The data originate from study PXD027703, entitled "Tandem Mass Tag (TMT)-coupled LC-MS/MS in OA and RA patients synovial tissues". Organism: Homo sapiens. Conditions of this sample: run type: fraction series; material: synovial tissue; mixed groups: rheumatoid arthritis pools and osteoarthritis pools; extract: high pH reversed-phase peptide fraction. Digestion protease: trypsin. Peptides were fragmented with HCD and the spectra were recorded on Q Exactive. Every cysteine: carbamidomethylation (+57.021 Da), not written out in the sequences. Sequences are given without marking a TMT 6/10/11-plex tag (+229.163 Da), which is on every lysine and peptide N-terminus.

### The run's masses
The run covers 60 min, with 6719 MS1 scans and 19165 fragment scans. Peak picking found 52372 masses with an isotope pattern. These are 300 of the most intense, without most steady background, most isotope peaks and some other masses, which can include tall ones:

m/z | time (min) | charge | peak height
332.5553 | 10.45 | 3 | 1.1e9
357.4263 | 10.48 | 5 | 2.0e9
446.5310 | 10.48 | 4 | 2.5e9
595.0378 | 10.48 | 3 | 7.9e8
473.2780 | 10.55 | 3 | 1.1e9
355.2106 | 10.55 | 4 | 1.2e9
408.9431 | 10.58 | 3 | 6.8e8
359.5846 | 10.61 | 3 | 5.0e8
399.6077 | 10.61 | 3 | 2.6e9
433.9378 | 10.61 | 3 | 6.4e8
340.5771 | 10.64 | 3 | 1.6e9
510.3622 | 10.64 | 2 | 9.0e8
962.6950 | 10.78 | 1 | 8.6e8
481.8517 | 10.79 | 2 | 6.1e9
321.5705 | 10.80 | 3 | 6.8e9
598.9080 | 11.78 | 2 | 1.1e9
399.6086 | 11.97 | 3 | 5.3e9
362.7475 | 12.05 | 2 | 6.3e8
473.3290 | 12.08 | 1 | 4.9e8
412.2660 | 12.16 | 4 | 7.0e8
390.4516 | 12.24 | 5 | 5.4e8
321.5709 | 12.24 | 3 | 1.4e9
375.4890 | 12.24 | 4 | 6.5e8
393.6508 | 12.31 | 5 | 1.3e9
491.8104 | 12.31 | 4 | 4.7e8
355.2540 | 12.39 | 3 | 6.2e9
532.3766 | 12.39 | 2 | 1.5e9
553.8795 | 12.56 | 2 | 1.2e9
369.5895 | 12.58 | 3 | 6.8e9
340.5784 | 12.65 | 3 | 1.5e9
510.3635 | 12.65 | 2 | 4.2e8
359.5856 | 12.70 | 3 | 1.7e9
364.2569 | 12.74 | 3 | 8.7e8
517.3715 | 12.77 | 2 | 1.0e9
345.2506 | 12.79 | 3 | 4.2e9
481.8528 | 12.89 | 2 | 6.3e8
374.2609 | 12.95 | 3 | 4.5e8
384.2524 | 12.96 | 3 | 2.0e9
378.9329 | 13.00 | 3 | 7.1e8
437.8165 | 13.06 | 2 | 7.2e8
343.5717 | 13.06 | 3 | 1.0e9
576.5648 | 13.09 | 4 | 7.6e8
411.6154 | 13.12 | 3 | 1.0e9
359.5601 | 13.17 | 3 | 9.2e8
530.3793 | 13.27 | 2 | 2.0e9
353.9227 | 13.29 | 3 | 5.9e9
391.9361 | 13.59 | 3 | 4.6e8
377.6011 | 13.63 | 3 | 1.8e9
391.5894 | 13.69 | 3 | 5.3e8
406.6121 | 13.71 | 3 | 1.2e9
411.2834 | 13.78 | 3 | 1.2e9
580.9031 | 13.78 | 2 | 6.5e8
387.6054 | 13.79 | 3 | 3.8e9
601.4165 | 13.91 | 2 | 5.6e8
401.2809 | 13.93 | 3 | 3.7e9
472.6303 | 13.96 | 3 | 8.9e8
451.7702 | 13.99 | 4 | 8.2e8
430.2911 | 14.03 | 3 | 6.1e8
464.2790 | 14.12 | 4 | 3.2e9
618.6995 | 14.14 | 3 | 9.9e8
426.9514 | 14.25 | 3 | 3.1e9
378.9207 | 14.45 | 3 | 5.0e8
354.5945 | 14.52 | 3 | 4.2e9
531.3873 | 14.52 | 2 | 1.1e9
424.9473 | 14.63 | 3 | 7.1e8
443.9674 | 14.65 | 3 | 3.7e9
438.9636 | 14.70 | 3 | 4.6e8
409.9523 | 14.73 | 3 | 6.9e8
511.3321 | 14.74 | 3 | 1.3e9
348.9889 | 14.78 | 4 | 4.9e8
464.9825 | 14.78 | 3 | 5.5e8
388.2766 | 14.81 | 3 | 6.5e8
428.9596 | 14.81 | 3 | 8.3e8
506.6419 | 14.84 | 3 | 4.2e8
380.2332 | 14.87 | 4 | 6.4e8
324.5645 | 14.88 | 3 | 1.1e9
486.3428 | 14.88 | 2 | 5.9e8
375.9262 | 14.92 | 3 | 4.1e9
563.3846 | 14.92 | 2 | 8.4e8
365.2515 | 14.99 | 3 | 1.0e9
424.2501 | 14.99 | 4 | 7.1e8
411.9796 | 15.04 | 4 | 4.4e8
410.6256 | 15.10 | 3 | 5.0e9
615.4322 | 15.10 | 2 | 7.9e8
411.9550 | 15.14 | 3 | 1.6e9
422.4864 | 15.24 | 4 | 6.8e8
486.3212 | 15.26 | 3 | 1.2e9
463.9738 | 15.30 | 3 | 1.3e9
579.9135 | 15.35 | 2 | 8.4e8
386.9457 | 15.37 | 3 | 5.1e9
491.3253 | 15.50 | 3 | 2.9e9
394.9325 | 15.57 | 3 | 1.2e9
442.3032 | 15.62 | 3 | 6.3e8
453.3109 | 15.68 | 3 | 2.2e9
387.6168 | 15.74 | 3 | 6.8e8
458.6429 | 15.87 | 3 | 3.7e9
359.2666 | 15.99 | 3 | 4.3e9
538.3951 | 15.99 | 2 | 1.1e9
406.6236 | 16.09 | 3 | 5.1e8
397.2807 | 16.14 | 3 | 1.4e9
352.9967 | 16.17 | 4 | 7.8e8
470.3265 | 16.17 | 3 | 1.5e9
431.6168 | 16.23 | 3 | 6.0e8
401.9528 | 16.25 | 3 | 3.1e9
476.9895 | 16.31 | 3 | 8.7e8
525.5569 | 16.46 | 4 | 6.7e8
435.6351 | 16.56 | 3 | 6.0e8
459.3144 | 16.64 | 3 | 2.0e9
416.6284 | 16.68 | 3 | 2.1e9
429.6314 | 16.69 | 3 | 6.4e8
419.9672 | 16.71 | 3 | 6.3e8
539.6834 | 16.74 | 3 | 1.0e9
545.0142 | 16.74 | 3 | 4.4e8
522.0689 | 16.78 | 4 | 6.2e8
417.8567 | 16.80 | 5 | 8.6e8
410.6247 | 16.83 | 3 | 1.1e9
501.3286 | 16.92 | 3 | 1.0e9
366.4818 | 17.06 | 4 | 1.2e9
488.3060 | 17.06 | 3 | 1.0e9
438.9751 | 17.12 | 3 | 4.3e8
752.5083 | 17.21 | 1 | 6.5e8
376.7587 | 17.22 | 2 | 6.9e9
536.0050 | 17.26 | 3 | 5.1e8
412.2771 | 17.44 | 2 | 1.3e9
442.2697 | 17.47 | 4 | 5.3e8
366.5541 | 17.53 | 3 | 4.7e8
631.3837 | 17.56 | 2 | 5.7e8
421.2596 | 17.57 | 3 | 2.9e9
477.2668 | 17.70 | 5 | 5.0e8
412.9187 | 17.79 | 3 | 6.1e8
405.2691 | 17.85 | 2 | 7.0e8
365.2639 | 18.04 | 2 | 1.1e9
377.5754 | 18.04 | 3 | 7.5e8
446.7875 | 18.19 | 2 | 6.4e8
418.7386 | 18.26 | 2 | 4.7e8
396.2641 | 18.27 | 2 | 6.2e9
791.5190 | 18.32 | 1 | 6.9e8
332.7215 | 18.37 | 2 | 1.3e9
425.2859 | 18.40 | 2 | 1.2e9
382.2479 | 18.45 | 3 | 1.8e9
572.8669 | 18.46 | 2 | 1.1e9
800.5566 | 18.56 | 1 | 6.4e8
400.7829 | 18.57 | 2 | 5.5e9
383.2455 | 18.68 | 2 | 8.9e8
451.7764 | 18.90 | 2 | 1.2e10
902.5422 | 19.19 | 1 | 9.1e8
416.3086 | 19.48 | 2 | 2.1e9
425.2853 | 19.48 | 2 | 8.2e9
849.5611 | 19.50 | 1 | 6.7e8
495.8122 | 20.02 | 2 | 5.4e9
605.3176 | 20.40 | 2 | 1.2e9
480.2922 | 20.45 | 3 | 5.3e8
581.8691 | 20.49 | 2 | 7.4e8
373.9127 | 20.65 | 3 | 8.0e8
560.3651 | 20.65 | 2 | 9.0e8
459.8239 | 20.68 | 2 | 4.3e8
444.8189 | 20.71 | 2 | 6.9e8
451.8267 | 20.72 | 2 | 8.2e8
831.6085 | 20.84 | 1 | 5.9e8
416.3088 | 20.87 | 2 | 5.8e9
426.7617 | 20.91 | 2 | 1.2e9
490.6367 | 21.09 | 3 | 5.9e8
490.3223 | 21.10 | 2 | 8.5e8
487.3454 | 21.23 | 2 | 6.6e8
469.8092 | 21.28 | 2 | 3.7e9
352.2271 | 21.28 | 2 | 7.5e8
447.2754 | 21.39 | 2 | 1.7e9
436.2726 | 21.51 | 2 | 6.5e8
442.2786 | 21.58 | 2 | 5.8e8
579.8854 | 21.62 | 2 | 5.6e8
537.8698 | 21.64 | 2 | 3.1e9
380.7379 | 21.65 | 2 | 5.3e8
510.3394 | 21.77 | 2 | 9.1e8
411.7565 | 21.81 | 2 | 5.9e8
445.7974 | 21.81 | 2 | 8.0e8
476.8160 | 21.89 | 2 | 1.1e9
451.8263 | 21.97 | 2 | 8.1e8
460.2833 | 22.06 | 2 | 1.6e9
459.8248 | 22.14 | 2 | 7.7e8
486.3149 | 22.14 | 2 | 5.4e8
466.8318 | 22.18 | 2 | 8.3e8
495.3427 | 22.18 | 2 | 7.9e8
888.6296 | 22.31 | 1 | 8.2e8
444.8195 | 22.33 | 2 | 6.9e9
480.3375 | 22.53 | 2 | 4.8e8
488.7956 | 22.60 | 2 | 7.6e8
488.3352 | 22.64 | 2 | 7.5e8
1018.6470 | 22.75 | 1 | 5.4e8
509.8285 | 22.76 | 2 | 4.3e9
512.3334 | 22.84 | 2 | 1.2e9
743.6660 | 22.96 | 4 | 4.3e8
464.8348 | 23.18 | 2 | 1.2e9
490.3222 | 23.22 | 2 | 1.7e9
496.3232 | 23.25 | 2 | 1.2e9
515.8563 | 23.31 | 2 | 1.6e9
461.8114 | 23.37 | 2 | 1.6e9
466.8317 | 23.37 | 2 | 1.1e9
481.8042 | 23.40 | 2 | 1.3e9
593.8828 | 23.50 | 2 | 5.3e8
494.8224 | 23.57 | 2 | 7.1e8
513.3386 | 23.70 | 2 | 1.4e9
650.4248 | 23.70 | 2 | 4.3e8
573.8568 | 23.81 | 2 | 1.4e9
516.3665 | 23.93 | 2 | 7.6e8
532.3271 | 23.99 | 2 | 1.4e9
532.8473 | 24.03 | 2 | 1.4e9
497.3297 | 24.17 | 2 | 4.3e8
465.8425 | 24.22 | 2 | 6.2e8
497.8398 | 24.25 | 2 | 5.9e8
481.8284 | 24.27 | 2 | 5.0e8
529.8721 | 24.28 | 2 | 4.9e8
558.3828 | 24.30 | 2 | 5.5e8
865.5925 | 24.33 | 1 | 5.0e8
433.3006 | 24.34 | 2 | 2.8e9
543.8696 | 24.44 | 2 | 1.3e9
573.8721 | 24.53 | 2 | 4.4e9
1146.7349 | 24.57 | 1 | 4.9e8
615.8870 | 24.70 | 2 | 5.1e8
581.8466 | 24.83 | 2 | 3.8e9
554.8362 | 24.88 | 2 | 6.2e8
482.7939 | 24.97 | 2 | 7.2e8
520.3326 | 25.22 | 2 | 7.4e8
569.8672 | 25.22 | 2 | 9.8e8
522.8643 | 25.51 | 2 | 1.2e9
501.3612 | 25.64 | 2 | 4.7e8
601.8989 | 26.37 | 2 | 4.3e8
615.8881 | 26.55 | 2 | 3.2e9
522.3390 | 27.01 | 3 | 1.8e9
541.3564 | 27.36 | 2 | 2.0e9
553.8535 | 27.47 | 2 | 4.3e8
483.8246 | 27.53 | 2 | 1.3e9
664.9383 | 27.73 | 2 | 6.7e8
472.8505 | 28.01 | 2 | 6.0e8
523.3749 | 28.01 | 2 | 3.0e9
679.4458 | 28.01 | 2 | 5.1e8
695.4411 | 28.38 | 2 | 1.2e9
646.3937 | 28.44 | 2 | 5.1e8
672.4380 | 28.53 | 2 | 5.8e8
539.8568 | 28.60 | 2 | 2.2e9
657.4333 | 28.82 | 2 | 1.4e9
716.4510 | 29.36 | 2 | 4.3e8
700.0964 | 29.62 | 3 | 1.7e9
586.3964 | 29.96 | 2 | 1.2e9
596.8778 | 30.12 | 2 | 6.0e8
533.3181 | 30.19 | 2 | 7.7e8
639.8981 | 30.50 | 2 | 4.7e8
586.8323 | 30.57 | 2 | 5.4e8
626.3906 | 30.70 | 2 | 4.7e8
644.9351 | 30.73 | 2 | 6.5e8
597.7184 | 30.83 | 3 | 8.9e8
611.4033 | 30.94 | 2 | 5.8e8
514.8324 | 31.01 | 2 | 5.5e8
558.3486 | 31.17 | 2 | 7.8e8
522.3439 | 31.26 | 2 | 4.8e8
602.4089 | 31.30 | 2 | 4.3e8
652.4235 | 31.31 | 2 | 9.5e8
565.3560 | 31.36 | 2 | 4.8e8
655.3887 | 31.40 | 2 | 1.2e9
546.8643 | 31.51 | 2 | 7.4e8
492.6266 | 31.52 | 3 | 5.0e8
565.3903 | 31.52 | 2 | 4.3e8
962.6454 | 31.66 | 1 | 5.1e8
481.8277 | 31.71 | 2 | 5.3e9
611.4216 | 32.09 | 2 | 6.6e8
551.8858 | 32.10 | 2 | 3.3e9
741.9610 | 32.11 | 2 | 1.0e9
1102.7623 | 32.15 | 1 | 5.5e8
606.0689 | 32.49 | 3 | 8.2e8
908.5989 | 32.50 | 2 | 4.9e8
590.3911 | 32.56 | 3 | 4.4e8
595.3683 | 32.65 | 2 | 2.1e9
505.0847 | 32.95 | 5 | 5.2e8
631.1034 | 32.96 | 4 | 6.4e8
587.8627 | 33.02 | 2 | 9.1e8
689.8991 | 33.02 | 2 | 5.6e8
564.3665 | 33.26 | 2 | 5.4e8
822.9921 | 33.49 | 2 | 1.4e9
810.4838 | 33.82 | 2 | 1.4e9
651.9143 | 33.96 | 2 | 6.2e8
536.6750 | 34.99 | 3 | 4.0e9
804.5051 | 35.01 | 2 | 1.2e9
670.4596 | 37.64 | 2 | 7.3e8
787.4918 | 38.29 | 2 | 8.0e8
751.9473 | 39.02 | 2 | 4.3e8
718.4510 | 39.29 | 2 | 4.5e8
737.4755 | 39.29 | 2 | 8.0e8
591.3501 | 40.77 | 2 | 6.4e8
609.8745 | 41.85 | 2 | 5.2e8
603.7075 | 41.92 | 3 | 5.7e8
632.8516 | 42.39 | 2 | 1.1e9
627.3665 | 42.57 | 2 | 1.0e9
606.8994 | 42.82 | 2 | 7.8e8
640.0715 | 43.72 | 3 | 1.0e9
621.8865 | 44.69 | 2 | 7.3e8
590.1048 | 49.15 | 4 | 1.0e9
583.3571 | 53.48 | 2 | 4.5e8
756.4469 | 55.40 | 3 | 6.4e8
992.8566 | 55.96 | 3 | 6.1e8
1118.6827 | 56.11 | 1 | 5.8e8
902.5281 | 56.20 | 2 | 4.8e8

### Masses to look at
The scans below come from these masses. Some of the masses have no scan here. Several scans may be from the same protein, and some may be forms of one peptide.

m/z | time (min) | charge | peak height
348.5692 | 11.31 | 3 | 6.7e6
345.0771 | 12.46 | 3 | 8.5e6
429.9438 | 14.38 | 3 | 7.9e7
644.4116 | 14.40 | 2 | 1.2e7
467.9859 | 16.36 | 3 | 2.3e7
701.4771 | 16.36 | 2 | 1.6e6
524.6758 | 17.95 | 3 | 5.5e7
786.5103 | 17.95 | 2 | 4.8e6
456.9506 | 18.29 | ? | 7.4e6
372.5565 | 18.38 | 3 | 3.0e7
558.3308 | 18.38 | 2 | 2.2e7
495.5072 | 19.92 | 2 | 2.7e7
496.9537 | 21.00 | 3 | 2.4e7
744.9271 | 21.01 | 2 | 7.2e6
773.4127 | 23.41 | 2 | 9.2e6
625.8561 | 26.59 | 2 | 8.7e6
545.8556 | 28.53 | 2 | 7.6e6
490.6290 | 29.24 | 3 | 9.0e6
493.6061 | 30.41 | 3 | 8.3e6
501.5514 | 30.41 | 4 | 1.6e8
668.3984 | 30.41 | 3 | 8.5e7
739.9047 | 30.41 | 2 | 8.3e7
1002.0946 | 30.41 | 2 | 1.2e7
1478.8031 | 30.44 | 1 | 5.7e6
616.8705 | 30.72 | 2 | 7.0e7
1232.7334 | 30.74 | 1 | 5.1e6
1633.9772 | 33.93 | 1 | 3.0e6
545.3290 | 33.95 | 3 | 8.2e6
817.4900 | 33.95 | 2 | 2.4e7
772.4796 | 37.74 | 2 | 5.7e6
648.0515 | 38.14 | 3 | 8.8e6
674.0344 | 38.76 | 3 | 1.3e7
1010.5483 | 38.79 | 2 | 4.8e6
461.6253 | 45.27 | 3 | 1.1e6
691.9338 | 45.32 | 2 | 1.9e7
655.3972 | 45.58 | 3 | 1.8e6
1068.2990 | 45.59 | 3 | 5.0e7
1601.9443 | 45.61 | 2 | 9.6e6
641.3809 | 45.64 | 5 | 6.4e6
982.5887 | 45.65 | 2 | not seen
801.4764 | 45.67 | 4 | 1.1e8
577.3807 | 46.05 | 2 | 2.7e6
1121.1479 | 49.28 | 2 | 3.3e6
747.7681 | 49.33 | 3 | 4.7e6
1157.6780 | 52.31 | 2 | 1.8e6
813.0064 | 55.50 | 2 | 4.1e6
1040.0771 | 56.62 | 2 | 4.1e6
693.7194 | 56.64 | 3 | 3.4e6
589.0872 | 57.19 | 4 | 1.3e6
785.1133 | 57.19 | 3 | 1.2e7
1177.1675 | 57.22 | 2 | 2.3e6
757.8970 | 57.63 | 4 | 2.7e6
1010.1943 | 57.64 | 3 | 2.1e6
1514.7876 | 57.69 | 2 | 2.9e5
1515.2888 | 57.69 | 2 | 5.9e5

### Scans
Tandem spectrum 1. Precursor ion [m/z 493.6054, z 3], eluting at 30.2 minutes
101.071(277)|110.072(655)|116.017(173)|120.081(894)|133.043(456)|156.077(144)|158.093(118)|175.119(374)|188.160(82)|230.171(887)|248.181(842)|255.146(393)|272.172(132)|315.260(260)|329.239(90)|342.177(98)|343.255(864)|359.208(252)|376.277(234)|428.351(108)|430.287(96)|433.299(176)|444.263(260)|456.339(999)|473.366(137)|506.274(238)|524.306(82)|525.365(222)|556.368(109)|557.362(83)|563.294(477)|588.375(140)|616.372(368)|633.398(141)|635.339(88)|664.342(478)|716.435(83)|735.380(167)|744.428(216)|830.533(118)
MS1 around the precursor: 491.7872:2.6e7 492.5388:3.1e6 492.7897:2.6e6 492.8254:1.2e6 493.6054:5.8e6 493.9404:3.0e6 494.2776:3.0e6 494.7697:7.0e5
Proposed peptides: {"LICQATGFSPR": "99%"}
Fragment matches:
- 456.339: b2
- 120.081: imm. F
- 230.171: whole tag
- 343.255: b1
- 664.342: y6
- 563.294: y5
- 133.043: imm. C(cam)
- 255.146: y2-NH3
- 175.119: y1
- 616.372: b3
- 101.071: imm. Q
- 315.260: a1
- 359.208: y3
- 506.274: y4
- 744.428: b4
- 735.380: y7
- 588.375: a3
- 272.172: y2
- 158.093: y1-NH3
- 342.177: y3-NH3
- 716.435: a4

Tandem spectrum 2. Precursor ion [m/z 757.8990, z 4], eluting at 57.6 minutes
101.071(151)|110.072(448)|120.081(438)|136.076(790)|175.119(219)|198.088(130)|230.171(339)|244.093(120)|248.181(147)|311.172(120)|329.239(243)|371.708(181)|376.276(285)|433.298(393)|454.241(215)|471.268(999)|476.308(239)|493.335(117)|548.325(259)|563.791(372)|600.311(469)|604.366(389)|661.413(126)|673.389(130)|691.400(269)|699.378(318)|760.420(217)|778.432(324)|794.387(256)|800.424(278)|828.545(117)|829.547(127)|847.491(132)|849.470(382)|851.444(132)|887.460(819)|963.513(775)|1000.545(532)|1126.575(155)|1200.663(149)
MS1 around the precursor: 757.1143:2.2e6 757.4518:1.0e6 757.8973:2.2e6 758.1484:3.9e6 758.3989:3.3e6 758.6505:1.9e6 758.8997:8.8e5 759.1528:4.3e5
Proposed peptides: {"VFQSSANYAENFIQSIISTVEPAQR": "99%"}
Fragment matches:
- 471.268: y4
- 887.460: y8
- 136.076: imm. Y
- 963.513: b7
- 1000.545: y9
- 600.311: y5
- 120.081: imm. F
- 604.366: b3
- 849.470: b6
- 230.171: whole tag
- 778.432: b5
- 699.378: y6
- 800.424: y7
- 691.400: b4
- 329.239: b1
- 476.308: b2
- 175.119: y1
- 760.420: b5-H2O
- 454.241: y4-NH3
- 1126.575: b8
- 101.071: imm. Q
- 1200.663: y11
- 673.389: b4-H2O
- 244.093: EN internal

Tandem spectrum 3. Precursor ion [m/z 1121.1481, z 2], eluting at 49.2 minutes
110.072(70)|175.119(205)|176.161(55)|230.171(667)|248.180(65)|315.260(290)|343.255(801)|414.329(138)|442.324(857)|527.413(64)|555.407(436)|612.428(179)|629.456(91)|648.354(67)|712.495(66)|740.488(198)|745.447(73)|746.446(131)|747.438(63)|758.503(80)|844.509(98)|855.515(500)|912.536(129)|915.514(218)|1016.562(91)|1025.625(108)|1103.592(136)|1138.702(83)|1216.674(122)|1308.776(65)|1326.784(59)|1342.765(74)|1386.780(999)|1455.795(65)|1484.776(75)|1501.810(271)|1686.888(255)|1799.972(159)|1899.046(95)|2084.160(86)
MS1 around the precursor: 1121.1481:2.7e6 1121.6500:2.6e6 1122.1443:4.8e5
Proposed peptides: {"LVIGQN(deam)GILSTPAVSCIIR": "99%"}
Fragment matches:
- 1386.780: y13
- 442.324: b2
- 343.255: b1
- 230.171: whole tag
- 855.515: b6
- 555.407: b3
- 315.260: a1
- 1501.810: y14
- 1686.888: y16
- 915.514: y8
- 175.119: y1
- 740.488: b5
- 612.428: b4
- 1799.972: y17
- 414.329: a2
- 1103.592: y10
- 912.536: b7
- 1216.674: y11
- 1025.625: b8
- 1899.046: y18
- 1016.562: y9
- 1138.702: b9
- 1484.776: y14-NH3
- 648.354: y5
- 712.495: a5
- 1308.776: b11-H2O
- 527.413: a3
- 1326.784: b11

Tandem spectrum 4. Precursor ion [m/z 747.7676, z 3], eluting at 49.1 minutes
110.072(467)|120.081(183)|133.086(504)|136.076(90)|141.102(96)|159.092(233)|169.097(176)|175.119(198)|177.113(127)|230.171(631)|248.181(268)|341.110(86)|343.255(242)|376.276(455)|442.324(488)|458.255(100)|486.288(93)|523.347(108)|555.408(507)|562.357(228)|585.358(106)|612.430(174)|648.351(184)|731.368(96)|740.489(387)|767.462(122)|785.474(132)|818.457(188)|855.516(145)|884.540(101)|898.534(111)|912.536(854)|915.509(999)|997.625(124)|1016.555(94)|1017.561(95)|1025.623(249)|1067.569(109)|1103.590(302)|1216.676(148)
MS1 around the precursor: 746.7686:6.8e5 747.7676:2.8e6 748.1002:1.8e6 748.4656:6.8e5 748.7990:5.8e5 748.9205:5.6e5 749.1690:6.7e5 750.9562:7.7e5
Same neutral mass as scan 3, at another charge and at about the same time. Recurring here: scan 3's b7, b8, y1, y5, y8, y9, y10 and y11.
Proposed peptides: {"LVIGQN(deam)GILSTPAVSCIIR": "99%"}
Fragment matches:
- 915.509: y8
- 912.536: b7
- 230.171: whole tag
- 555.408: b3
- 442.324: b2
- 740.489: b5
- 1103.590: y10
- 1025.623: b8
- 343.255: b1
- 175.119: y1
- 818.457: y7
- 648.351: y5
- 169.097: PA internal
- 612.430: b4
- 1216.676: y11
- 855.516: b6
- 997.625: a8
- 884.540: a7
- 458.255: y8^2
- 141.102: PA-CO internal
- 1017.561: y9 13C
- 1016.555: y9

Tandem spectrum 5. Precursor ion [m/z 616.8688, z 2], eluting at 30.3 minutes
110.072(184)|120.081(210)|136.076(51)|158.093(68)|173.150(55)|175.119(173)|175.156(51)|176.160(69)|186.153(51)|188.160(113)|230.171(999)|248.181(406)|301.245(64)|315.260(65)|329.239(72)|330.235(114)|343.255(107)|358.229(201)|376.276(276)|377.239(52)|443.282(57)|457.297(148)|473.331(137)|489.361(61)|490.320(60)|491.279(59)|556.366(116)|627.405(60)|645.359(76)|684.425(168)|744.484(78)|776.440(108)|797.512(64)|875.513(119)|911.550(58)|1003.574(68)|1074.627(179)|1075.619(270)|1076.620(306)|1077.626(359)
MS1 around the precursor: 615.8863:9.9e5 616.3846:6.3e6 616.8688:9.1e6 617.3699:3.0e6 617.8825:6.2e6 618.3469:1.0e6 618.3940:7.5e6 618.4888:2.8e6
Proposed peptides: {"QVVAGLNFR": "99%"}
Fragment matches:
- 230.171: whole tag
- 120.081: imm. F
- 358.229: b1
- 175.119: y1
- 684.425: b5
- 457.297: b2
- 875.513: y8
- 556.366: b3
- 330.235: a1
- 776.440: y7
- 158.093: y1-NH3
- 797.512: b6
- 627.405: b4
- 911.550: b7

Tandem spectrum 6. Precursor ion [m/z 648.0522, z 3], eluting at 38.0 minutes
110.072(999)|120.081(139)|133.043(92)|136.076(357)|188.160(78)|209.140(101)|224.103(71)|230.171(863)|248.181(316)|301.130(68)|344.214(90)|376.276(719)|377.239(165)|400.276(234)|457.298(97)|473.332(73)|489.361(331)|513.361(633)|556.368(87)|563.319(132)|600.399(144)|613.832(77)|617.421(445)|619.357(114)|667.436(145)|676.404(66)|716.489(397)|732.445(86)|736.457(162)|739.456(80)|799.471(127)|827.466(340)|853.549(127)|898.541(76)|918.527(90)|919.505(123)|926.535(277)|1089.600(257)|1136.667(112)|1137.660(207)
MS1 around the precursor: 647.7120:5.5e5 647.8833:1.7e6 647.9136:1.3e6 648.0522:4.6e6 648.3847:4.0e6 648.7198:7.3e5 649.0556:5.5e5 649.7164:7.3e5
Proposed peptides: {"GLLPGCVYHVQLK": "99%"}
Fragment matches:
- 110.072: imm. H
- 230.171: whole tag
- 376.276: y1
- 513.361: b3
- 617.421: y3
- 716.489: y4
- 136.076: imm. Y
- 827.466: b6
- 489.361: y2
- 926.535: b7
- 1089.600: b8
- 400.276: b2
- 667.436: b5
- 600.399: y3-NH3
- 853.549: y5
- 799.471: a6
- 133.043: imm. C(cam)
- 613.832: b9^2
- 898.541: a7
- 301.130: YH internal

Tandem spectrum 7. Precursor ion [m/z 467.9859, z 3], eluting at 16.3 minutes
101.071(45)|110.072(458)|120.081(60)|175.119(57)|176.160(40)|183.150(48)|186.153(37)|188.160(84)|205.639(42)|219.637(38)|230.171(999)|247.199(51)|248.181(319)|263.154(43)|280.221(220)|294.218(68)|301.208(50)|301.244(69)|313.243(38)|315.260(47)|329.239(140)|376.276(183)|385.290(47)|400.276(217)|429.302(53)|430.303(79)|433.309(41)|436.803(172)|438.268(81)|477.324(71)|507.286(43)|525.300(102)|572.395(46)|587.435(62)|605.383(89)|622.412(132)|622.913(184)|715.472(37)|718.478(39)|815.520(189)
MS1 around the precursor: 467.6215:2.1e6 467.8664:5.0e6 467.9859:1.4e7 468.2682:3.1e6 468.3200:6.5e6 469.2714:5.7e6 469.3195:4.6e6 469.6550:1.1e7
Proposed peptides: {"KPLSAAK": "90%"}
Fragment matches:
- 230.171: whole tag
- 815.520: y6
- 376.276: y1
- 605.383: y4
- 294.218: b1^2
- 587.435: b1
- 429.302: y2-H2O

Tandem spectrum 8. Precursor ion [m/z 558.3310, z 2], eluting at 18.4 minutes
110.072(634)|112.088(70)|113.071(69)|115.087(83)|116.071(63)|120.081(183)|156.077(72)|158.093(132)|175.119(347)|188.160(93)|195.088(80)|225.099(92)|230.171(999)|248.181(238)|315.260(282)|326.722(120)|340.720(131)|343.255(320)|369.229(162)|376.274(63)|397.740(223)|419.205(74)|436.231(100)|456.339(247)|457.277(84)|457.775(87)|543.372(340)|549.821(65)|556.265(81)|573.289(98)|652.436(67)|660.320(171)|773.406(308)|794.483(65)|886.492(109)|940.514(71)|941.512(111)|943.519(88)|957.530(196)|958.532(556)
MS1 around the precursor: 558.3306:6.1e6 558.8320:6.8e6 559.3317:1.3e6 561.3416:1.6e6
Proposed peptides: {"ILSHGGFR": "99%"}
Fragment matches:
- 230.171: whole tag
- 110.072: imm. H
- 175.119: y1
- 543.372: b3
- 343.255: b1
- 773.406: y7
- 315.260: a1
- 456.339: b2
- 397.740: b6^2
- 120.081: imm. F
- 660.320: y6
- 369.229: b5^2
- 158.093: y1-NH3
- 340.720: b4^2
- 436.231: y4
- 573.289: y5
- 225.099: SH internal
- 556.265: y5-NH3
- 195.088: HG internal
- 419.205: y4-NH3
- 112.088: imm. R-NH3
- 549.821: prec-NH3^2

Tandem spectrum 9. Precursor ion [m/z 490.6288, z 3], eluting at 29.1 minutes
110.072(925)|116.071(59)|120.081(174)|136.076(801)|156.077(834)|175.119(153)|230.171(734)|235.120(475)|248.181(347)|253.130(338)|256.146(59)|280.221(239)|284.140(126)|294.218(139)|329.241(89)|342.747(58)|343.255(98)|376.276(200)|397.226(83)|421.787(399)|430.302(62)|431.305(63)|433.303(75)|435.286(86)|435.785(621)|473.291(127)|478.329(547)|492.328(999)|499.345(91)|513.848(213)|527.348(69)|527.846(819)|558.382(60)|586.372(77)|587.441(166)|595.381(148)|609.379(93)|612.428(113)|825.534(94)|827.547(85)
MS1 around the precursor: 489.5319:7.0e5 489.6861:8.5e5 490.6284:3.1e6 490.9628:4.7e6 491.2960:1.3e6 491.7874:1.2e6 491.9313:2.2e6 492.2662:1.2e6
Proposed peptides: {"KPWLAYPH": "99%"}
Fragment matches:
- 492.328: b4^2
- 110.072: imm. H
- 156.077: y1
- 527.846: b5^2
- 136.076: imm. Y
- 230.171: whole tag
- 435.785: b3^2
- 235.120: y2-H2O
- 253.130: y2
- 294.218: b1^2
- 284.140: PW internal
- 609.379: b6^2
- 397.226: PWL internal
- 256.146: PW-CO internal
- 342.747: b2^2

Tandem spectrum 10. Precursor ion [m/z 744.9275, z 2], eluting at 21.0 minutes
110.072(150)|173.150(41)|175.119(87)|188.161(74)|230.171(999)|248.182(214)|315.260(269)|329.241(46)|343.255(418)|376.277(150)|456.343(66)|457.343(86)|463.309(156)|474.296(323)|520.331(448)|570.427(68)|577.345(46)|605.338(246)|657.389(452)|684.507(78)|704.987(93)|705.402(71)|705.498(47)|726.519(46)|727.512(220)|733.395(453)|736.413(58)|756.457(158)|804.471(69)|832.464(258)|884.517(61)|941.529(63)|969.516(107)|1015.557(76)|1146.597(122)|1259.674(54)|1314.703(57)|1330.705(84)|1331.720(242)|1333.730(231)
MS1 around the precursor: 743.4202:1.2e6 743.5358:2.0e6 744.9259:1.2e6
Proposed peptides: {"IMMQVHGSK": "99%"}
Fragment matches:
- 230.171: whole tag
- 733.395: b4
- 657.389: y4
- 520.331: y3
- 343.255: b1
- 474.296: b2
- 315.260: a1
- 832.464: b5
- 605.338: b3
- 756.457: y5
- 463.309: y2
- 110.072: imm. H
- 376.277: y1
- 1146.597: y8
- 969.516: b6
- 1015.557: y7
- 705.402: a4
- 804.471: a5
- 941.529: a6
- 884.517: y6
- 736.413: prec-NH3^2
- 577.345: a3

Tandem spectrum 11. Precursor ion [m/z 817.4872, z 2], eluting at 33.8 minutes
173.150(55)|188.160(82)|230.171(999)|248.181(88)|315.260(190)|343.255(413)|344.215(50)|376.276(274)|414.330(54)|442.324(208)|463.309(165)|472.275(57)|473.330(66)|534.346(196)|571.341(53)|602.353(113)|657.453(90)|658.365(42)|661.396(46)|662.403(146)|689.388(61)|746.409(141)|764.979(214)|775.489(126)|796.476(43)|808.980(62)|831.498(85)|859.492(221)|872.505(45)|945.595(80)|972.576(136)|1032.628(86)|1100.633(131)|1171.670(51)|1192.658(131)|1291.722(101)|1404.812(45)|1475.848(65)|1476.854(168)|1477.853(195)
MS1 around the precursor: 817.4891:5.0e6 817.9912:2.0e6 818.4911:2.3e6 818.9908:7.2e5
Proposed peptides: {"LVCSGLLQASK": "99%"}
Fragment matches:
- 230.171: whole tag
- 343.255: b1
- 376.276: y1
- 859.492: b6
- 442.324: b2
- 534.346: y3
- 315.260: a1
- 463.309: y2
- 662.403: y4
- 746.409: b5
- 972.576: b7
- 1192.658: y9
- 1100.633: b8
- 775.489: y5
- 602.353: b3
- 1291.722: y10
- 1032.628: y8
- 831.498: a6
- 945.595: y7
- 808.980: prec-NH3^2
- 689.388: b4
- 414.330: a2
- 1171.670: b9
- 661.396: a4

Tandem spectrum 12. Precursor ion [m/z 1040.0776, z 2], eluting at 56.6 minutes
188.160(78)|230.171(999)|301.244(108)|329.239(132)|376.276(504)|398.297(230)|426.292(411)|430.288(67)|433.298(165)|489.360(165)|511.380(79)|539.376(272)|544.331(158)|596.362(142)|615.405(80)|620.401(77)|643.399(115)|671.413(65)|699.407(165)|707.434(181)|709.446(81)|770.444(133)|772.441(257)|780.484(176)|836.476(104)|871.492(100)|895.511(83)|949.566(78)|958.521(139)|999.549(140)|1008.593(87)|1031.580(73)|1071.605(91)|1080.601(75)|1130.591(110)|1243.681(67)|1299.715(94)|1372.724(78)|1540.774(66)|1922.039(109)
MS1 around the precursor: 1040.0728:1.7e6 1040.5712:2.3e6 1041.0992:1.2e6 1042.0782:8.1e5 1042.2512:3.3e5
Proposed peptides: {"PVICATQMLESMIK": "99%"}
Fragment matches:
- 230.171: whole tag
- 376.276: y1
- 426.292: b2
- 539.376: b3
- 398.297: a2
- 707.434: y4
- 489.360: y2
- 699.407: b4
- 999.549: b7
- 770.444: b5
- 1130.591: b8
- 836.476: y5
- 871.492: b6
- 511.380: a3
- 949.566: y6
- 1372.724: b10
- 620.401: y3
- 1080.601: y7
- 1243.681: b9
- 1540.774: y11
- 671.413: a4

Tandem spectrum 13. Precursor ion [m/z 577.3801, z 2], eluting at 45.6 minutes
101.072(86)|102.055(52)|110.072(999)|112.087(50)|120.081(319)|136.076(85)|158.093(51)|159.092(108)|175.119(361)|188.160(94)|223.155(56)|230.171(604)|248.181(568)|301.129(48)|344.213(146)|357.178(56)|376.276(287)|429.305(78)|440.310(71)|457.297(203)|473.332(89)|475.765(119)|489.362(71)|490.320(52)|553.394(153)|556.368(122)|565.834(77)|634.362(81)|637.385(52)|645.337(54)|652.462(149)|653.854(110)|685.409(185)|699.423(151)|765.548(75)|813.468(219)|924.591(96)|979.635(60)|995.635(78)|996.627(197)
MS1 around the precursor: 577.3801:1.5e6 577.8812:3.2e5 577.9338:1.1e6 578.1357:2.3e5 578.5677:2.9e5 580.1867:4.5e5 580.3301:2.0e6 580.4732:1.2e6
Proposed peptides: {"PLLVLVDR": "75%"}
Fragment matches:
- 230.171: whole tag
- 175.119: y1
- 553.394: b3
- 652.462: b4
- 765.548: b5
- 440.310: b2
- 979.635: b7
- 158.093: y1-NH3
- 112.087: imm. R-NH3

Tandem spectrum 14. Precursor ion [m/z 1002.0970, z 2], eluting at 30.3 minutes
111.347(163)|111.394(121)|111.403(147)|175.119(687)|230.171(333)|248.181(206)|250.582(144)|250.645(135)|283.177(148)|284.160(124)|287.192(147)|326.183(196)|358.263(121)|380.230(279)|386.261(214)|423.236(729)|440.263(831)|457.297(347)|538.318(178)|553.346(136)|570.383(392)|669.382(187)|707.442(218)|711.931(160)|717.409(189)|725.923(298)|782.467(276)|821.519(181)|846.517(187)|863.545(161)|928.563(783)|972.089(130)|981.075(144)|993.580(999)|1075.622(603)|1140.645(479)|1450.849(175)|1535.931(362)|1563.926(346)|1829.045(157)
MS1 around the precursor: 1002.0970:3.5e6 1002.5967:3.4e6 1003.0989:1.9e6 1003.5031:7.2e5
Proposed peptides: {"GVALHRPDVYLLPPAR": "99%"}
Fragment matches:
- 993.580: prec-NH3^2
- 440.263: y4
- 928.563: y8
- 423.236: y4-NH3
- 175.119: y1
- 1075.622: b8
- 1140.645: y10
- 570.383: b4
- 1535.931: a12
- 457.297: b3
- 1563.926: b12
- 230.171: whole tag
- 725.923: b11^2
- 782.467: b12^2
- 707.442: b5
- 386.261: b2
- 326.183: y3-NH3
- 717.409: y12^2
- 669.382: b10^2
- 846.517: b6-NH3
- 538.318: b8^2
- 1450.849: b11
- 863.545: b6
- 287.192: b1
- 553.346: y5
- 358.263: a2

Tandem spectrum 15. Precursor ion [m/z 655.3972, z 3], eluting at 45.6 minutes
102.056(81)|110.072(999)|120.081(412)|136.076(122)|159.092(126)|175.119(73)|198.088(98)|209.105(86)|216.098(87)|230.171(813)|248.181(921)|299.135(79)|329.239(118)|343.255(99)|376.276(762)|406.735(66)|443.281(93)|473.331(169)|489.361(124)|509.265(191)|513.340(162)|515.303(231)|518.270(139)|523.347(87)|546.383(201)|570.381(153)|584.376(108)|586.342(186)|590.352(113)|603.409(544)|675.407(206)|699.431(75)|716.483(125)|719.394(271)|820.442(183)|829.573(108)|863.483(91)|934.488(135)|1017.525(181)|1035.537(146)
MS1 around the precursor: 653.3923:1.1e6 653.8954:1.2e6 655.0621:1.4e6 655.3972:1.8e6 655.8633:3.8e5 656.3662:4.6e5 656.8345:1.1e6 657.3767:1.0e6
Proposed peptides: {"VNFETNTVLLGGLK as its M+1 isotope": "99%"}
Fragment matches:
- 230.171: whole tag
- 376.276: y1
- 603.409: y4
- 120.081: imm. F
- 719.394: b4
- 546.383: y3
- 820.442: b5
- 1017.525: b7-H2O
- 1035.537: b7
- 934.488: b6
- 716.483: y5
- 489.361: y2
- 329.239: b1
- 590.352: b3
- 829.573: y6
- 443.281: b2
- 102.056: imm. E

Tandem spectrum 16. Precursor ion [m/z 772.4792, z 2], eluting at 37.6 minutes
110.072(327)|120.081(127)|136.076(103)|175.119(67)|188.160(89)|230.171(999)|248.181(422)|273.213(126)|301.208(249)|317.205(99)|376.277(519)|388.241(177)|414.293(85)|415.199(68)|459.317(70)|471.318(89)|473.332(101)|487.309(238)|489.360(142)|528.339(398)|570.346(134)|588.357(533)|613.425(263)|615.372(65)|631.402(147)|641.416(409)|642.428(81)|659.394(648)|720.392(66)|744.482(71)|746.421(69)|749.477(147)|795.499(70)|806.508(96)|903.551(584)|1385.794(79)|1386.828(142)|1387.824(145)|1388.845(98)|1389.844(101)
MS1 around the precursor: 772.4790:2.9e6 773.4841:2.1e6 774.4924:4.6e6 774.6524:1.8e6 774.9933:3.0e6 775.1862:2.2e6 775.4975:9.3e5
Proposed peptides: {"ALGGLPGPYIK": "90%"}
Fragment matches:
- 230.171: whole tag
- 903.551: y6
- 376.277: y1
- 641.416: b5
- 528.339: b4
- 613.425: a5
- 301.208: b1
- 749.477: y4
- 489.360: y2
- 273.213: a1
- 136.076: imm. Y
- 806.508: y5
- 471.318: b3
- 414.293: b2
- 795.499: b7
- 415.199: PGPY internal

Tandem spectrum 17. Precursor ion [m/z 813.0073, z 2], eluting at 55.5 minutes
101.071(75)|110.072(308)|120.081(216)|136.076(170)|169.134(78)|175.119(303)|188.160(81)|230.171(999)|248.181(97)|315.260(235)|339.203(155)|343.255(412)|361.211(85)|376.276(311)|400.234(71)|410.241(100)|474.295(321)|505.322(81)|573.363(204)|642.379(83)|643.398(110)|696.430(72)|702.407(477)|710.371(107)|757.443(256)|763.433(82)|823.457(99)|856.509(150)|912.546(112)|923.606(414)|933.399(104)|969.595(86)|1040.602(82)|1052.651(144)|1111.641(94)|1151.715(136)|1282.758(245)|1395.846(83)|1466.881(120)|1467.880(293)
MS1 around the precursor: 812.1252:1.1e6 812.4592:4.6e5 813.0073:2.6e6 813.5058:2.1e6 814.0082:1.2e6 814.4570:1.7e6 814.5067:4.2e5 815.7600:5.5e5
Proposed peptides: {"LMVEPLQAILIR": "99%"}
Fragment matches:
- 230.171: whole tag
- 702.407: b4
- 923.606: y8
- 343.255: b1
- 474.295: b2
- 175.119: y1
- 1282.758: y11
- 315.260: a1
- 573.363: b3
- 339.203: PLQ internal
- 1052.651: y9
- 1151.715: y10
- 912.546: b6
- 410.241: PLQA internal
- 1111.641: b8
- 1040.602: b7
- 101.071: imm. Q

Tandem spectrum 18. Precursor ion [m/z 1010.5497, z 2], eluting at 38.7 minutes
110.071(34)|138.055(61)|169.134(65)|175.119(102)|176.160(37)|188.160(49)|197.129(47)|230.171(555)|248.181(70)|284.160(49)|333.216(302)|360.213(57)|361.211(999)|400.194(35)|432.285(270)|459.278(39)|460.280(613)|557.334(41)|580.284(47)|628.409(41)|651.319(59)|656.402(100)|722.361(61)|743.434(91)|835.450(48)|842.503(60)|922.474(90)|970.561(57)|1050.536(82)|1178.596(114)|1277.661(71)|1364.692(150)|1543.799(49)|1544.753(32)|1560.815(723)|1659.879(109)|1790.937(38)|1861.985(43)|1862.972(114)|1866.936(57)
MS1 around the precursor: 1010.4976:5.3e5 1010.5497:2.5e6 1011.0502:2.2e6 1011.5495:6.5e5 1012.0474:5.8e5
Proposed peptides: {"MVPVSVQQSLAAYNQR": "99%"}
Fragment matches:
- 361.211: b1
- 1560.815: y14
- 460.280: b2
- 230.171: whole tag
- 333.216: a1
- 432.285: a2
- 1364.692: y12
- 1178.596: y10
- 1659.879: y15
- 175.119: y1
- 656.402: b4
- 743.434: b5
- 922.474: y8
- 1050.536: y9
- 1277.661: y11
- 169.134: VP-CO internal
- 722.361: y6
- 842.503: b6
- 651.319: y5
- 970.561: b7
- 284.160: PVS internal
- 1543.799: y14-NH3
- 835.450: y7
- 197.129: VP internal
- 580.284: y4
- 628.409: a4
- 557.334: b3
- 400.194: y3-NH3

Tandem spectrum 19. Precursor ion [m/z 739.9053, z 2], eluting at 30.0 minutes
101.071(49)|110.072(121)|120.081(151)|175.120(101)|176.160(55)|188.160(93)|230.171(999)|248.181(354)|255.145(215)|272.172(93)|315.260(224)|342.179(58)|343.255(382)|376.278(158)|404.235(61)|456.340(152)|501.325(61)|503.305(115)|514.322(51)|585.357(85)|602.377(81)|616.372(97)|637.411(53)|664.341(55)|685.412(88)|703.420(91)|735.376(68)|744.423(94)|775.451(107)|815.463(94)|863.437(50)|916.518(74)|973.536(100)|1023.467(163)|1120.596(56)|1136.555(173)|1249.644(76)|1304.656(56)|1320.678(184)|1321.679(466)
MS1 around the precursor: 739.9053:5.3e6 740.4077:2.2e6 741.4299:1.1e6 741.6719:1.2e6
The same neutral mass as scan 1, in a different charge state and at about the same time. Shared peaks include scan 1's b1, b2, b3, b4, y1, y2, y6 and y7.
Proposed peptides: {"LICQATGFSPR": "99%"}
Fragment matches:
- 230.171: whole tag
- 343.255: b1
- 315.260: a1
- 255.145: y2-NH3
- 1136.555: y10
- 1023.467: y9
- 456.340: b2
- 120.081: imm. F
- 175.120: y1
- 973.536: b7
- 616.372: b3
- 815.463: b5
- 744.423: b4
- 272.172: y2
- 916.518: b6
- 735.376: y7
- 342.179: y3-NH3
- 1120.596: b8
- 664.341: y6
- 863.437: y8
- 101.071: imm. Q

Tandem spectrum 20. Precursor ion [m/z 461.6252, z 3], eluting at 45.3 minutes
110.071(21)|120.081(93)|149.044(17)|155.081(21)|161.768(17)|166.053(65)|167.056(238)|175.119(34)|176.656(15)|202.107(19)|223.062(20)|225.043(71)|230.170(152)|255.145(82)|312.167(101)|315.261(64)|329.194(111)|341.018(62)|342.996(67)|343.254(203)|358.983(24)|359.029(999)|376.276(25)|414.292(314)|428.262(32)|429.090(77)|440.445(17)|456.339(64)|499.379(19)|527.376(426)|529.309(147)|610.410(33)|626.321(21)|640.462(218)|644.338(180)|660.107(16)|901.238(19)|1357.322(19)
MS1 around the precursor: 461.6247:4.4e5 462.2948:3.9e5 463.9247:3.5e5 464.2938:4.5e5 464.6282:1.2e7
Proposed peptides: {"LALLVDTVGPR": "99%"}
Fragment matches:
- 527.376: b3
- 414.292: b2
- 640.462: b4
- 343.254: b1
- 644.338: y6
- 230.170: whole tag
- 529.309: y5
- 329.194: y3
- 312.167: y3-NH3
- 255.145: y2-NH3
- 315.261: a1
- 175.119: y1
- 428.262: y4
- 626.321: y6-H2O
- 155.081: GP internal
- 499.379: a3

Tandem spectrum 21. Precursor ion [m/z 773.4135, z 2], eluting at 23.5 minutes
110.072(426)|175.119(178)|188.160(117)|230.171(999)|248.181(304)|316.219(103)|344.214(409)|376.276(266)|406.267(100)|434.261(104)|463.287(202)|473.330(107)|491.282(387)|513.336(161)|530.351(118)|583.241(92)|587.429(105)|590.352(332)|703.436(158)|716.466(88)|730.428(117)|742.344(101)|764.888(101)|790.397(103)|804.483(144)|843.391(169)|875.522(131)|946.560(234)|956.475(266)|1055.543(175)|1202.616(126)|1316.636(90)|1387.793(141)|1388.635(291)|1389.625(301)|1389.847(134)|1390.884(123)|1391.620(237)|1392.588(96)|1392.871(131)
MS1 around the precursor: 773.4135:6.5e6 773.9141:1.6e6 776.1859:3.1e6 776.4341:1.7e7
Proposed peptides: {"NFVLTAAHCAGR": "99%"}
Fragment matches:
- 230.171: whole tag
- 110.072: imm. H
- 344.214: b1
- 491.282: b2
- 590.352: b3
- 956.475: y9
- 946.560: b7
- 463.287: a2
- 175.119: y1
- 1055.543: y10
- 843.391: y8
- 703.436: b4
- 804.483: b5
- 875.522: b6
- 1202.616: y11
- 316.219: a1
- 742.344: y7
- 583.241: y5-NH3

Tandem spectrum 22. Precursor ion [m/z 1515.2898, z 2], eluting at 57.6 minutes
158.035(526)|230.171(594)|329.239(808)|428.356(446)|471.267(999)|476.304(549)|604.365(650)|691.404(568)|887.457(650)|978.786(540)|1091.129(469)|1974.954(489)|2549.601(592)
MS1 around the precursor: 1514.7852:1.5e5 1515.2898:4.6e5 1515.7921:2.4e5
Proposed peptides: {"VFQSSANYAENFIQSIISTVEPAQR as its M+1 isotope": "90%"}
Fragment matches:
- 471.267: y4
- 329.239: b1
- 887.457: y8
- 604.365: b3
- 230.171: whole tag
- 691.404: b4
- 476.304: b2

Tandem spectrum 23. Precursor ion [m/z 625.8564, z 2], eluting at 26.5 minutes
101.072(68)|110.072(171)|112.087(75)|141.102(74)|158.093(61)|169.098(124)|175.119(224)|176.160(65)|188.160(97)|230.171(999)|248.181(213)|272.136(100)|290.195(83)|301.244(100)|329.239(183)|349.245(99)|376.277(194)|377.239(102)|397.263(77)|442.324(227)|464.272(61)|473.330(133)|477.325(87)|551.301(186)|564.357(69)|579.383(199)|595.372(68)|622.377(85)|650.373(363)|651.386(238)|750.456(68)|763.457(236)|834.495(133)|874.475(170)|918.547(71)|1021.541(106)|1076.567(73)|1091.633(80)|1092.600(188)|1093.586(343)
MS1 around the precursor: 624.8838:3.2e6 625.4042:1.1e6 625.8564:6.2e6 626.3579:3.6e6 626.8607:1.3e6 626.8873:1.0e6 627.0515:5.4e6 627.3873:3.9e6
Proposed peptides: {"FSSVLAQNR": "99%"}
Fragment matches:
- 230.171: whole tag
- 650.373: b4
- 763.457: b5
- 175.119: y1
- 551.301: b3
- 874.475: y8
- 834.495: b6
- 377.239: b1
- 272.136: y2-NH3
- 349.245: a1
- 622.377: a4
- 112.087: imm. R-NH3
- 101.072: imm. Q
- 158.093: y1-NH3
- 464.272: b2

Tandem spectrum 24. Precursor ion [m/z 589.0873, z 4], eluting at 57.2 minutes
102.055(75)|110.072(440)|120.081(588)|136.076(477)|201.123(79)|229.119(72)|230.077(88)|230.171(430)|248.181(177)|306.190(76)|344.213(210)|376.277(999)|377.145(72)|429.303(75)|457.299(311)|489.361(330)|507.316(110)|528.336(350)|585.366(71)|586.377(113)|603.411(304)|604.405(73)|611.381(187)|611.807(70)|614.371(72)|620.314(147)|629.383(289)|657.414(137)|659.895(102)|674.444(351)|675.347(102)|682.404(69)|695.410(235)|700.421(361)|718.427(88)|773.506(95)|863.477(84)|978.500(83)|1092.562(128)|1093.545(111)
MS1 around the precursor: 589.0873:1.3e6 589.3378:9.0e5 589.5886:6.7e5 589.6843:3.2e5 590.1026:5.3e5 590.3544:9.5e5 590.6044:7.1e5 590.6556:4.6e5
Proposed peptides: {"NLATAYDNFVELVANLK": "99%"}
Fragment matches:
- 376.277: y1
- 120.081: imm. F
- 136.076: imm. Y
- 230.171: whole tag
- 700.421: b5
- 674.444: y4
- 528.336: b3
- 489.361: y2
- 457.299: b2
- 603.411: y3
- 629.383: b4
- 344.213: b1
- 611.381: b4-H2O
- 657.414: y4-NH3
- 1092.562: b8
- 586.377: y3-NH3
- 773.506: y5
- 230.077: DN internal
- 863.477: b6
- 978.500: b7
- 201.123: VE-CO internal
- 102.055: imm. E
- 429.303: a2
- 229.119: VE internal
- 377.145: DNF internal
- 682.404: b5-H2O

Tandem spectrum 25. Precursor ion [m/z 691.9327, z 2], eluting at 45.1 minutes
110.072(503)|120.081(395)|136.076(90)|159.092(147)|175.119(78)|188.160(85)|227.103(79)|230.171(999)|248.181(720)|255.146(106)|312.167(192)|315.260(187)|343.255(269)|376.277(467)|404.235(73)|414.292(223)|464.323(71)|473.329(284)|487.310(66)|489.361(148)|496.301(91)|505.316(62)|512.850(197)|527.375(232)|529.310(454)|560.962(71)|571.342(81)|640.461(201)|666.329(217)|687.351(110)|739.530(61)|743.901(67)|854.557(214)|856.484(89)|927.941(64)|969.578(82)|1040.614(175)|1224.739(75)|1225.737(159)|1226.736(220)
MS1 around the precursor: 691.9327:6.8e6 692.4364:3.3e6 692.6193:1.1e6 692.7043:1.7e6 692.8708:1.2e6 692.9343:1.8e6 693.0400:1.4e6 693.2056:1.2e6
Same neutral mass as scan 20, in a different charge state and at about the same time. Recurring here: scan 20's b1, b2, b3, b4, y1 and y5.
Proposed peptides: {"LALLVDTVGPR": "99%"}
Fragment matches:
- 230.171: whole tag
- 529.310: y5
- 343.255: b1
- 527.375: b3
- 414.292: b2
- 854.557: b6
- 640.461: b4
- 312.167: y3-NH3
- 315.260: a1
- 1040.614: y10
- 255.146: y2-NH3
- 856.484: y8
- 969.578: y9
- 175.119: y1
- 739.530: b5

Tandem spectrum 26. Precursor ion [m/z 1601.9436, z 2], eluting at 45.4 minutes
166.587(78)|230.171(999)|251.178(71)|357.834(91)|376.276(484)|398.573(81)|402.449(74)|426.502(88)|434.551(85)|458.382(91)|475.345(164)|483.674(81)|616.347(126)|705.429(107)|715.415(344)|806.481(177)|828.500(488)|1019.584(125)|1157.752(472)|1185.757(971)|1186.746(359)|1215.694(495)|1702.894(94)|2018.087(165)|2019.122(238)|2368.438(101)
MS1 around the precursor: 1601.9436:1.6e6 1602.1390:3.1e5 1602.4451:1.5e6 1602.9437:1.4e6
Proposed peptides: {"VETGVLKPGMVVTFAPVNVTTEVK": "90%"}
Fragment matches:
- 230.171: whole tag
- 1185.757: b7
- 1215.694: y9
- 828.500: b6
- 376.276: y1
- 715.415: b5
- 806.481: y5
- 2018.087: y17
- 475.345: y2
- 616.347: b4
- 1019.584: y7
- 705.429: y4

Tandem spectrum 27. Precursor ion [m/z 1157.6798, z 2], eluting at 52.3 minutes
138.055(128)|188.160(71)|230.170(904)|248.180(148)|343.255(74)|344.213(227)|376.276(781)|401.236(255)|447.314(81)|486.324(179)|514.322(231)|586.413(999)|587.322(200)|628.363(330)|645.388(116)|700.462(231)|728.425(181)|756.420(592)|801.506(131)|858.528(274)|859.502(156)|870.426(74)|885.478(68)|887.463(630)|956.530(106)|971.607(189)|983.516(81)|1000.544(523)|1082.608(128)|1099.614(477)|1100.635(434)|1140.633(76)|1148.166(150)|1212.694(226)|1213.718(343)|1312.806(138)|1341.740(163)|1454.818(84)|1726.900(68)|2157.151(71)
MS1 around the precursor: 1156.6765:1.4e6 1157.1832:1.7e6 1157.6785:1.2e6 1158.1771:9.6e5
Proposed peptides: {"LEDIANAALAASAVTQVAK": "90%"}
Fragment matches:
- 230.170: whole tag
- 376.276: y1
- 587.322: b3
- 956.530: b7
- 447.314: y2
- 1140.633: b9
- 343.255: b1
- 885.478: b6

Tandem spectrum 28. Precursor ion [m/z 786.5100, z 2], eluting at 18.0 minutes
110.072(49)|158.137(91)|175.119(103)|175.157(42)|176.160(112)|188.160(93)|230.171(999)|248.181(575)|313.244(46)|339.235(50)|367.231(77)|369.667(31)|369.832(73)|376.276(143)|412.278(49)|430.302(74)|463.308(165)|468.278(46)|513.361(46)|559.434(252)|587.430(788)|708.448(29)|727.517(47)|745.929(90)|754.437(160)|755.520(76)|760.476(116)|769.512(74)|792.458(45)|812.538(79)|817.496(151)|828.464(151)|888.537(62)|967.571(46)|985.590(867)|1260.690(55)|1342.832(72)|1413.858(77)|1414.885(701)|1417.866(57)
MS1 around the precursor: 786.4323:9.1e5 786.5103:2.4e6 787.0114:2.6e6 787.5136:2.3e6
Proposed peptides: {"KPAGPSISK": "99%"}
Fragment matches:
- 230.171: whole tag
- 985.590: y8
- 587.430: b1
- 559.434: a1
- 463.308: y2
- 817.496: y6
- 376.276: y1
- 760.476: y5
- 812.538: b4
- 755.520: b3
- 888.537: y7
- 727.517: a3
- 967.571: y8-H2O

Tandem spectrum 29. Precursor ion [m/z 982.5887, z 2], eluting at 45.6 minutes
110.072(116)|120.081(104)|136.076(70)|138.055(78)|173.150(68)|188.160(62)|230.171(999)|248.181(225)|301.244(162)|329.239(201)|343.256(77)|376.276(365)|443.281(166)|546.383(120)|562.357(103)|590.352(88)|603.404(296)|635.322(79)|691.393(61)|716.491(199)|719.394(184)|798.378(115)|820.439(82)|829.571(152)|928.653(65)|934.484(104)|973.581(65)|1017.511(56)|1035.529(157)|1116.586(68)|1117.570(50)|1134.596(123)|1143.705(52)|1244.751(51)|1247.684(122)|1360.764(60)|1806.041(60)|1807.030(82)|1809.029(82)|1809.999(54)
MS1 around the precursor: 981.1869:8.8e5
Proposed peptides: {"VNFETNTVLLGGLK as its M+1 isotope": "99%"}
Fragment matches:
- 230.171: whole tag
- 376.276: y1
- 603.404: y4
- 329.239: b1
- 716.491: y5
- 719.394: b4
- 443.281: b2
- 301.244: a1
- 1035.529: b7
- 829.571: y6
- 1134.596: b8
- 1247.684: b9
- 546.383: y3
- 120.081: imm. F
- 934.484: b6
- 562.357: a3
- 590.352: b3
- 820.439: b5
- 1116.586: b8-H2O
- 973.581: prec-NH3^2
- 1360.764: b10
- 1017.511: b7-H2O
- 1117.570: b8-NH3

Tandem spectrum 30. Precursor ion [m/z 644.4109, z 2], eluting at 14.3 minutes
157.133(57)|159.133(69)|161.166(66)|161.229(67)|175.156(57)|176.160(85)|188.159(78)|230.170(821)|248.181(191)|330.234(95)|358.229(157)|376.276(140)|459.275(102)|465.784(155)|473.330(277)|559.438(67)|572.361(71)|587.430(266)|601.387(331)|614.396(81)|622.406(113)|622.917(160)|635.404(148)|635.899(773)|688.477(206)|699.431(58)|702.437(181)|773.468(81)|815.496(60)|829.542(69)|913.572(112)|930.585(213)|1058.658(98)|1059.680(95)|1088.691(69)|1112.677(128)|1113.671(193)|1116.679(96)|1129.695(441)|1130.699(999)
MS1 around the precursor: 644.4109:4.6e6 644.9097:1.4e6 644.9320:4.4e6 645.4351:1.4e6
Proposed peptides: {"QTISRPK": "99%"}
Fragment matches:
- 230.170: whole tag
- 635.899: prec-NH3^2
- 473.330: y2
- 930.585: y6
- 358.229: b1
- 635.404: prec-H2O^2
- 376.276: y1
- 913.572: y6-NH3
- 459.275: b2
- 330.234: a1
- 572.361: b3
- 829.542: y5
- 815.496: b5
- 699.431: y4-NH3

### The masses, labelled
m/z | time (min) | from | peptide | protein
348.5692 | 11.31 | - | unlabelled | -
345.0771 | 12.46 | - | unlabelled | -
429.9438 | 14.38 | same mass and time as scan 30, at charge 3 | QTISRPK | IGHM (or a close relative)
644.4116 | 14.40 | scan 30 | QTISRPK | IGHM (or a close relative)
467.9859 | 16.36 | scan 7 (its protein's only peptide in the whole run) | KPLSAAK | SORBS1 (rests on one peptide)
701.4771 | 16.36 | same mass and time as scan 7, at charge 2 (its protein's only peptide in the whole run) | KPLSAAK | SORBS1 (rests on one peptide)
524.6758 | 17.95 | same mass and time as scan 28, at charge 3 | KPAGPSISK | MYL6B
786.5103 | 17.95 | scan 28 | KPAGPSISK | MYL6B
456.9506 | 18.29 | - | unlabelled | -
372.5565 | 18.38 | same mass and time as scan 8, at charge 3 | ILSHGGFR | ILF2
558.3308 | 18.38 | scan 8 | ILSHGGFR | ILF2
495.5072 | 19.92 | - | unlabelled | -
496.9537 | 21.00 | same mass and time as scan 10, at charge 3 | IMMQVHGSK | SLC25A24
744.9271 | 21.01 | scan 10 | IMMQVHGSK | SLC25A24
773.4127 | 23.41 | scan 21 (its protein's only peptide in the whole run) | NFVLTAAHCAGR | CMA1 (rests on one peptide)
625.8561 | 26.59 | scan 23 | FSSVLAQNR | RNH1
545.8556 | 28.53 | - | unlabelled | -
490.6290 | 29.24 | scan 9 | KPWLAYPH | PCYOX1
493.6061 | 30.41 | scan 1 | LICQATGFSPR | IGHM (or a close relative)
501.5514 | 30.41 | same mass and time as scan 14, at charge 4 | GVALHRPDVYLLPPAR | IGHM (or a close relative)
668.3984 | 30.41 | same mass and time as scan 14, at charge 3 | GVALHRPDVYLLPPAR | IGHM (or a close relative)
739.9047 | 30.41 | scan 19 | LICQATGFSPR | IGHM (or a close relative)
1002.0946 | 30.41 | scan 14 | GVALHRPDVYLLPPAR | IGHM (or a close relative)
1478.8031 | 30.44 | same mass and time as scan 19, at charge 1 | LICQATGFSPR | IGHM (or a close relative)
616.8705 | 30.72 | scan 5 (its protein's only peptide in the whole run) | QVVAGLNFR | KNG1 (rests on one peptide)
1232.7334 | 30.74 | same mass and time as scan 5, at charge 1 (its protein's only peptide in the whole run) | QVVAGLNFR | KNG1 (rests on one peptide)
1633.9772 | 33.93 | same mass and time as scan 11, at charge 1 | LVCSGLLQASK | PCYOX1
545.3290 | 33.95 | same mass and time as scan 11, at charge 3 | LVCSGLLQASK | PCYOX1
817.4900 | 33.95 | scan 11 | LVCSGLLQASK | PCYOX1
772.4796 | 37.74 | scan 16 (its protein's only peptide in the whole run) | ALGGLPGPYIK | ITPA (rests on one peptide)
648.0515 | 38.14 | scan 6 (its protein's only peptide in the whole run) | GLLPGCVYHVQLK | NOMO1 (or a close relative) (rests on one peptide)
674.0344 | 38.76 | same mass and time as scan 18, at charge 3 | MVPVSVQQSLAAYNQR | PDCD6IP
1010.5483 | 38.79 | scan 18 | MVPVSVQQSLAAYNQR | PDCD6IP
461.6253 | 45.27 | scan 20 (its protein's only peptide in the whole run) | LALLVDTVGPR | CPQ (rests on one peptide)
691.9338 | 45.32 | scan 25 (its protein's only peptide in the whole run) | LALLVDTVGPR | CPQ (rests on one peptide)
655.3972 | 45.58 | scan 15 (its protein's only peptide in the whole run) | VNFETNTVLLGGLK as its M+1 isotope | GFPT2 (rests on one peptide)
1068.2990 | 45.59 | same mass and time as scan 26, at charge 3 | VETGVLKPGMVVTFAPVNVTTEVK | EEF1A1 (or a close relative)
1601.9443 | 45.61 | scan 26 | VETGVLKPGMVVTFAPVNVTTEVK | EEF1A1 (or a close relative)
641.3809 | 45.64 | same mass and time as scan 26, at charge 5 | VETGVLKPGMVVTFAPVNVTTEVK | EEF1A1 (or a close relative)
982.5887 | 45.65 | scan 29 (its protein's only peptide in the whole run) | VNFETNTVLLGGLK as its M+1 isotope | GFPT2 (rests on one peptide)
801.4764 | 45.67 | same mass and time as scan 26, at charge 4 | VETGVLKPGMVVTFAPVNVTTEVK | EEF1A1 (or a close relative)
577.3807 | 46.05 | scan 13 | PLLVLVDR (uncertain) | SCFD1, if the peptide is right
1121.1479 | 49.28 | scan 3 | LVIGQN(deam)GILSTPAVSCIIR | PGM1
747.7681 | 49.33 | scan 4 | LVIGQN(deam)GILSTPAVSCIIR | PGM1
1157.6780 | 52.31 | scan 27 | LEDIANAALAASAVTQVAK | SCFD1
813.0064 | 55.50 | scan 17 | LMVEPLQAILIR | CUL2
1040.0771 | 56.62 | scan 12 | PVICATQMLESMIK | PKM
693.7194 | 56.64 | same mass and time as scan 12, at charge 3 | PVICATQMLESMIK | PKM
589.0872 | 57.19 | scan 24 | NLATAYDNFVELVANLK | PDCD6IP
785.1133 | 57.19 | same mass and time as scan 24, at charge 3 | NLATAYDNFVELVANLK | PDCD6IP
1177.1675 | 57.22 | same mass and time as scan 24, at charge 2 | NLATAYDNFVELVANLK | PDCD6IP
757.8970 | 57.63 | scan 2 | VFQSSANYAENFIQSIISTVEPAQR | PGM1
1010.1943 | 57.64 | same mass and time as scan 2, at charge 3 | VFQSSANYAENFIQSIISTVEPAQR | PGM1
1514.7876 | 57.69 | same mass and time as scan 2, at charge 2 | VFQSSANYAENFIQSIISTVEPAQR | PGM1
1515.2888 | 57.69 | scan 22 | VFQSSANYAENFIQSIISTVEPAQR as its M+1 isotope | PGM1

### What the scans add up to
- Scans 1, 14, 19 and 30: 3 peptides of Immunoglobulin heavy constant mu (IGHM, P01871). These scans cover residues 132-142 and 316-338 of its 474 residues. Each could also come from a close relative.
- Scans 2, 3, 4 and 22: 2 peptides of Phosphoglucomutase-1 (PGM1, P36871). These scans cover residues 28-52 and 86-104 of its 562 residues.
- Scans 9 and 11: 2 peptides of Prenylcysteine oxidase 1 (PCYOX1, Q9UHG3). These scans cover residues 256-266 and 431-438 of its 505 residues.
- Scans 18 and 24: 2 peptides of Programmed cell death 6-interacting protein (PDCD6IP, Q8WUM4). These scans cover residues 358-373 and 655-671 of its 868 residues.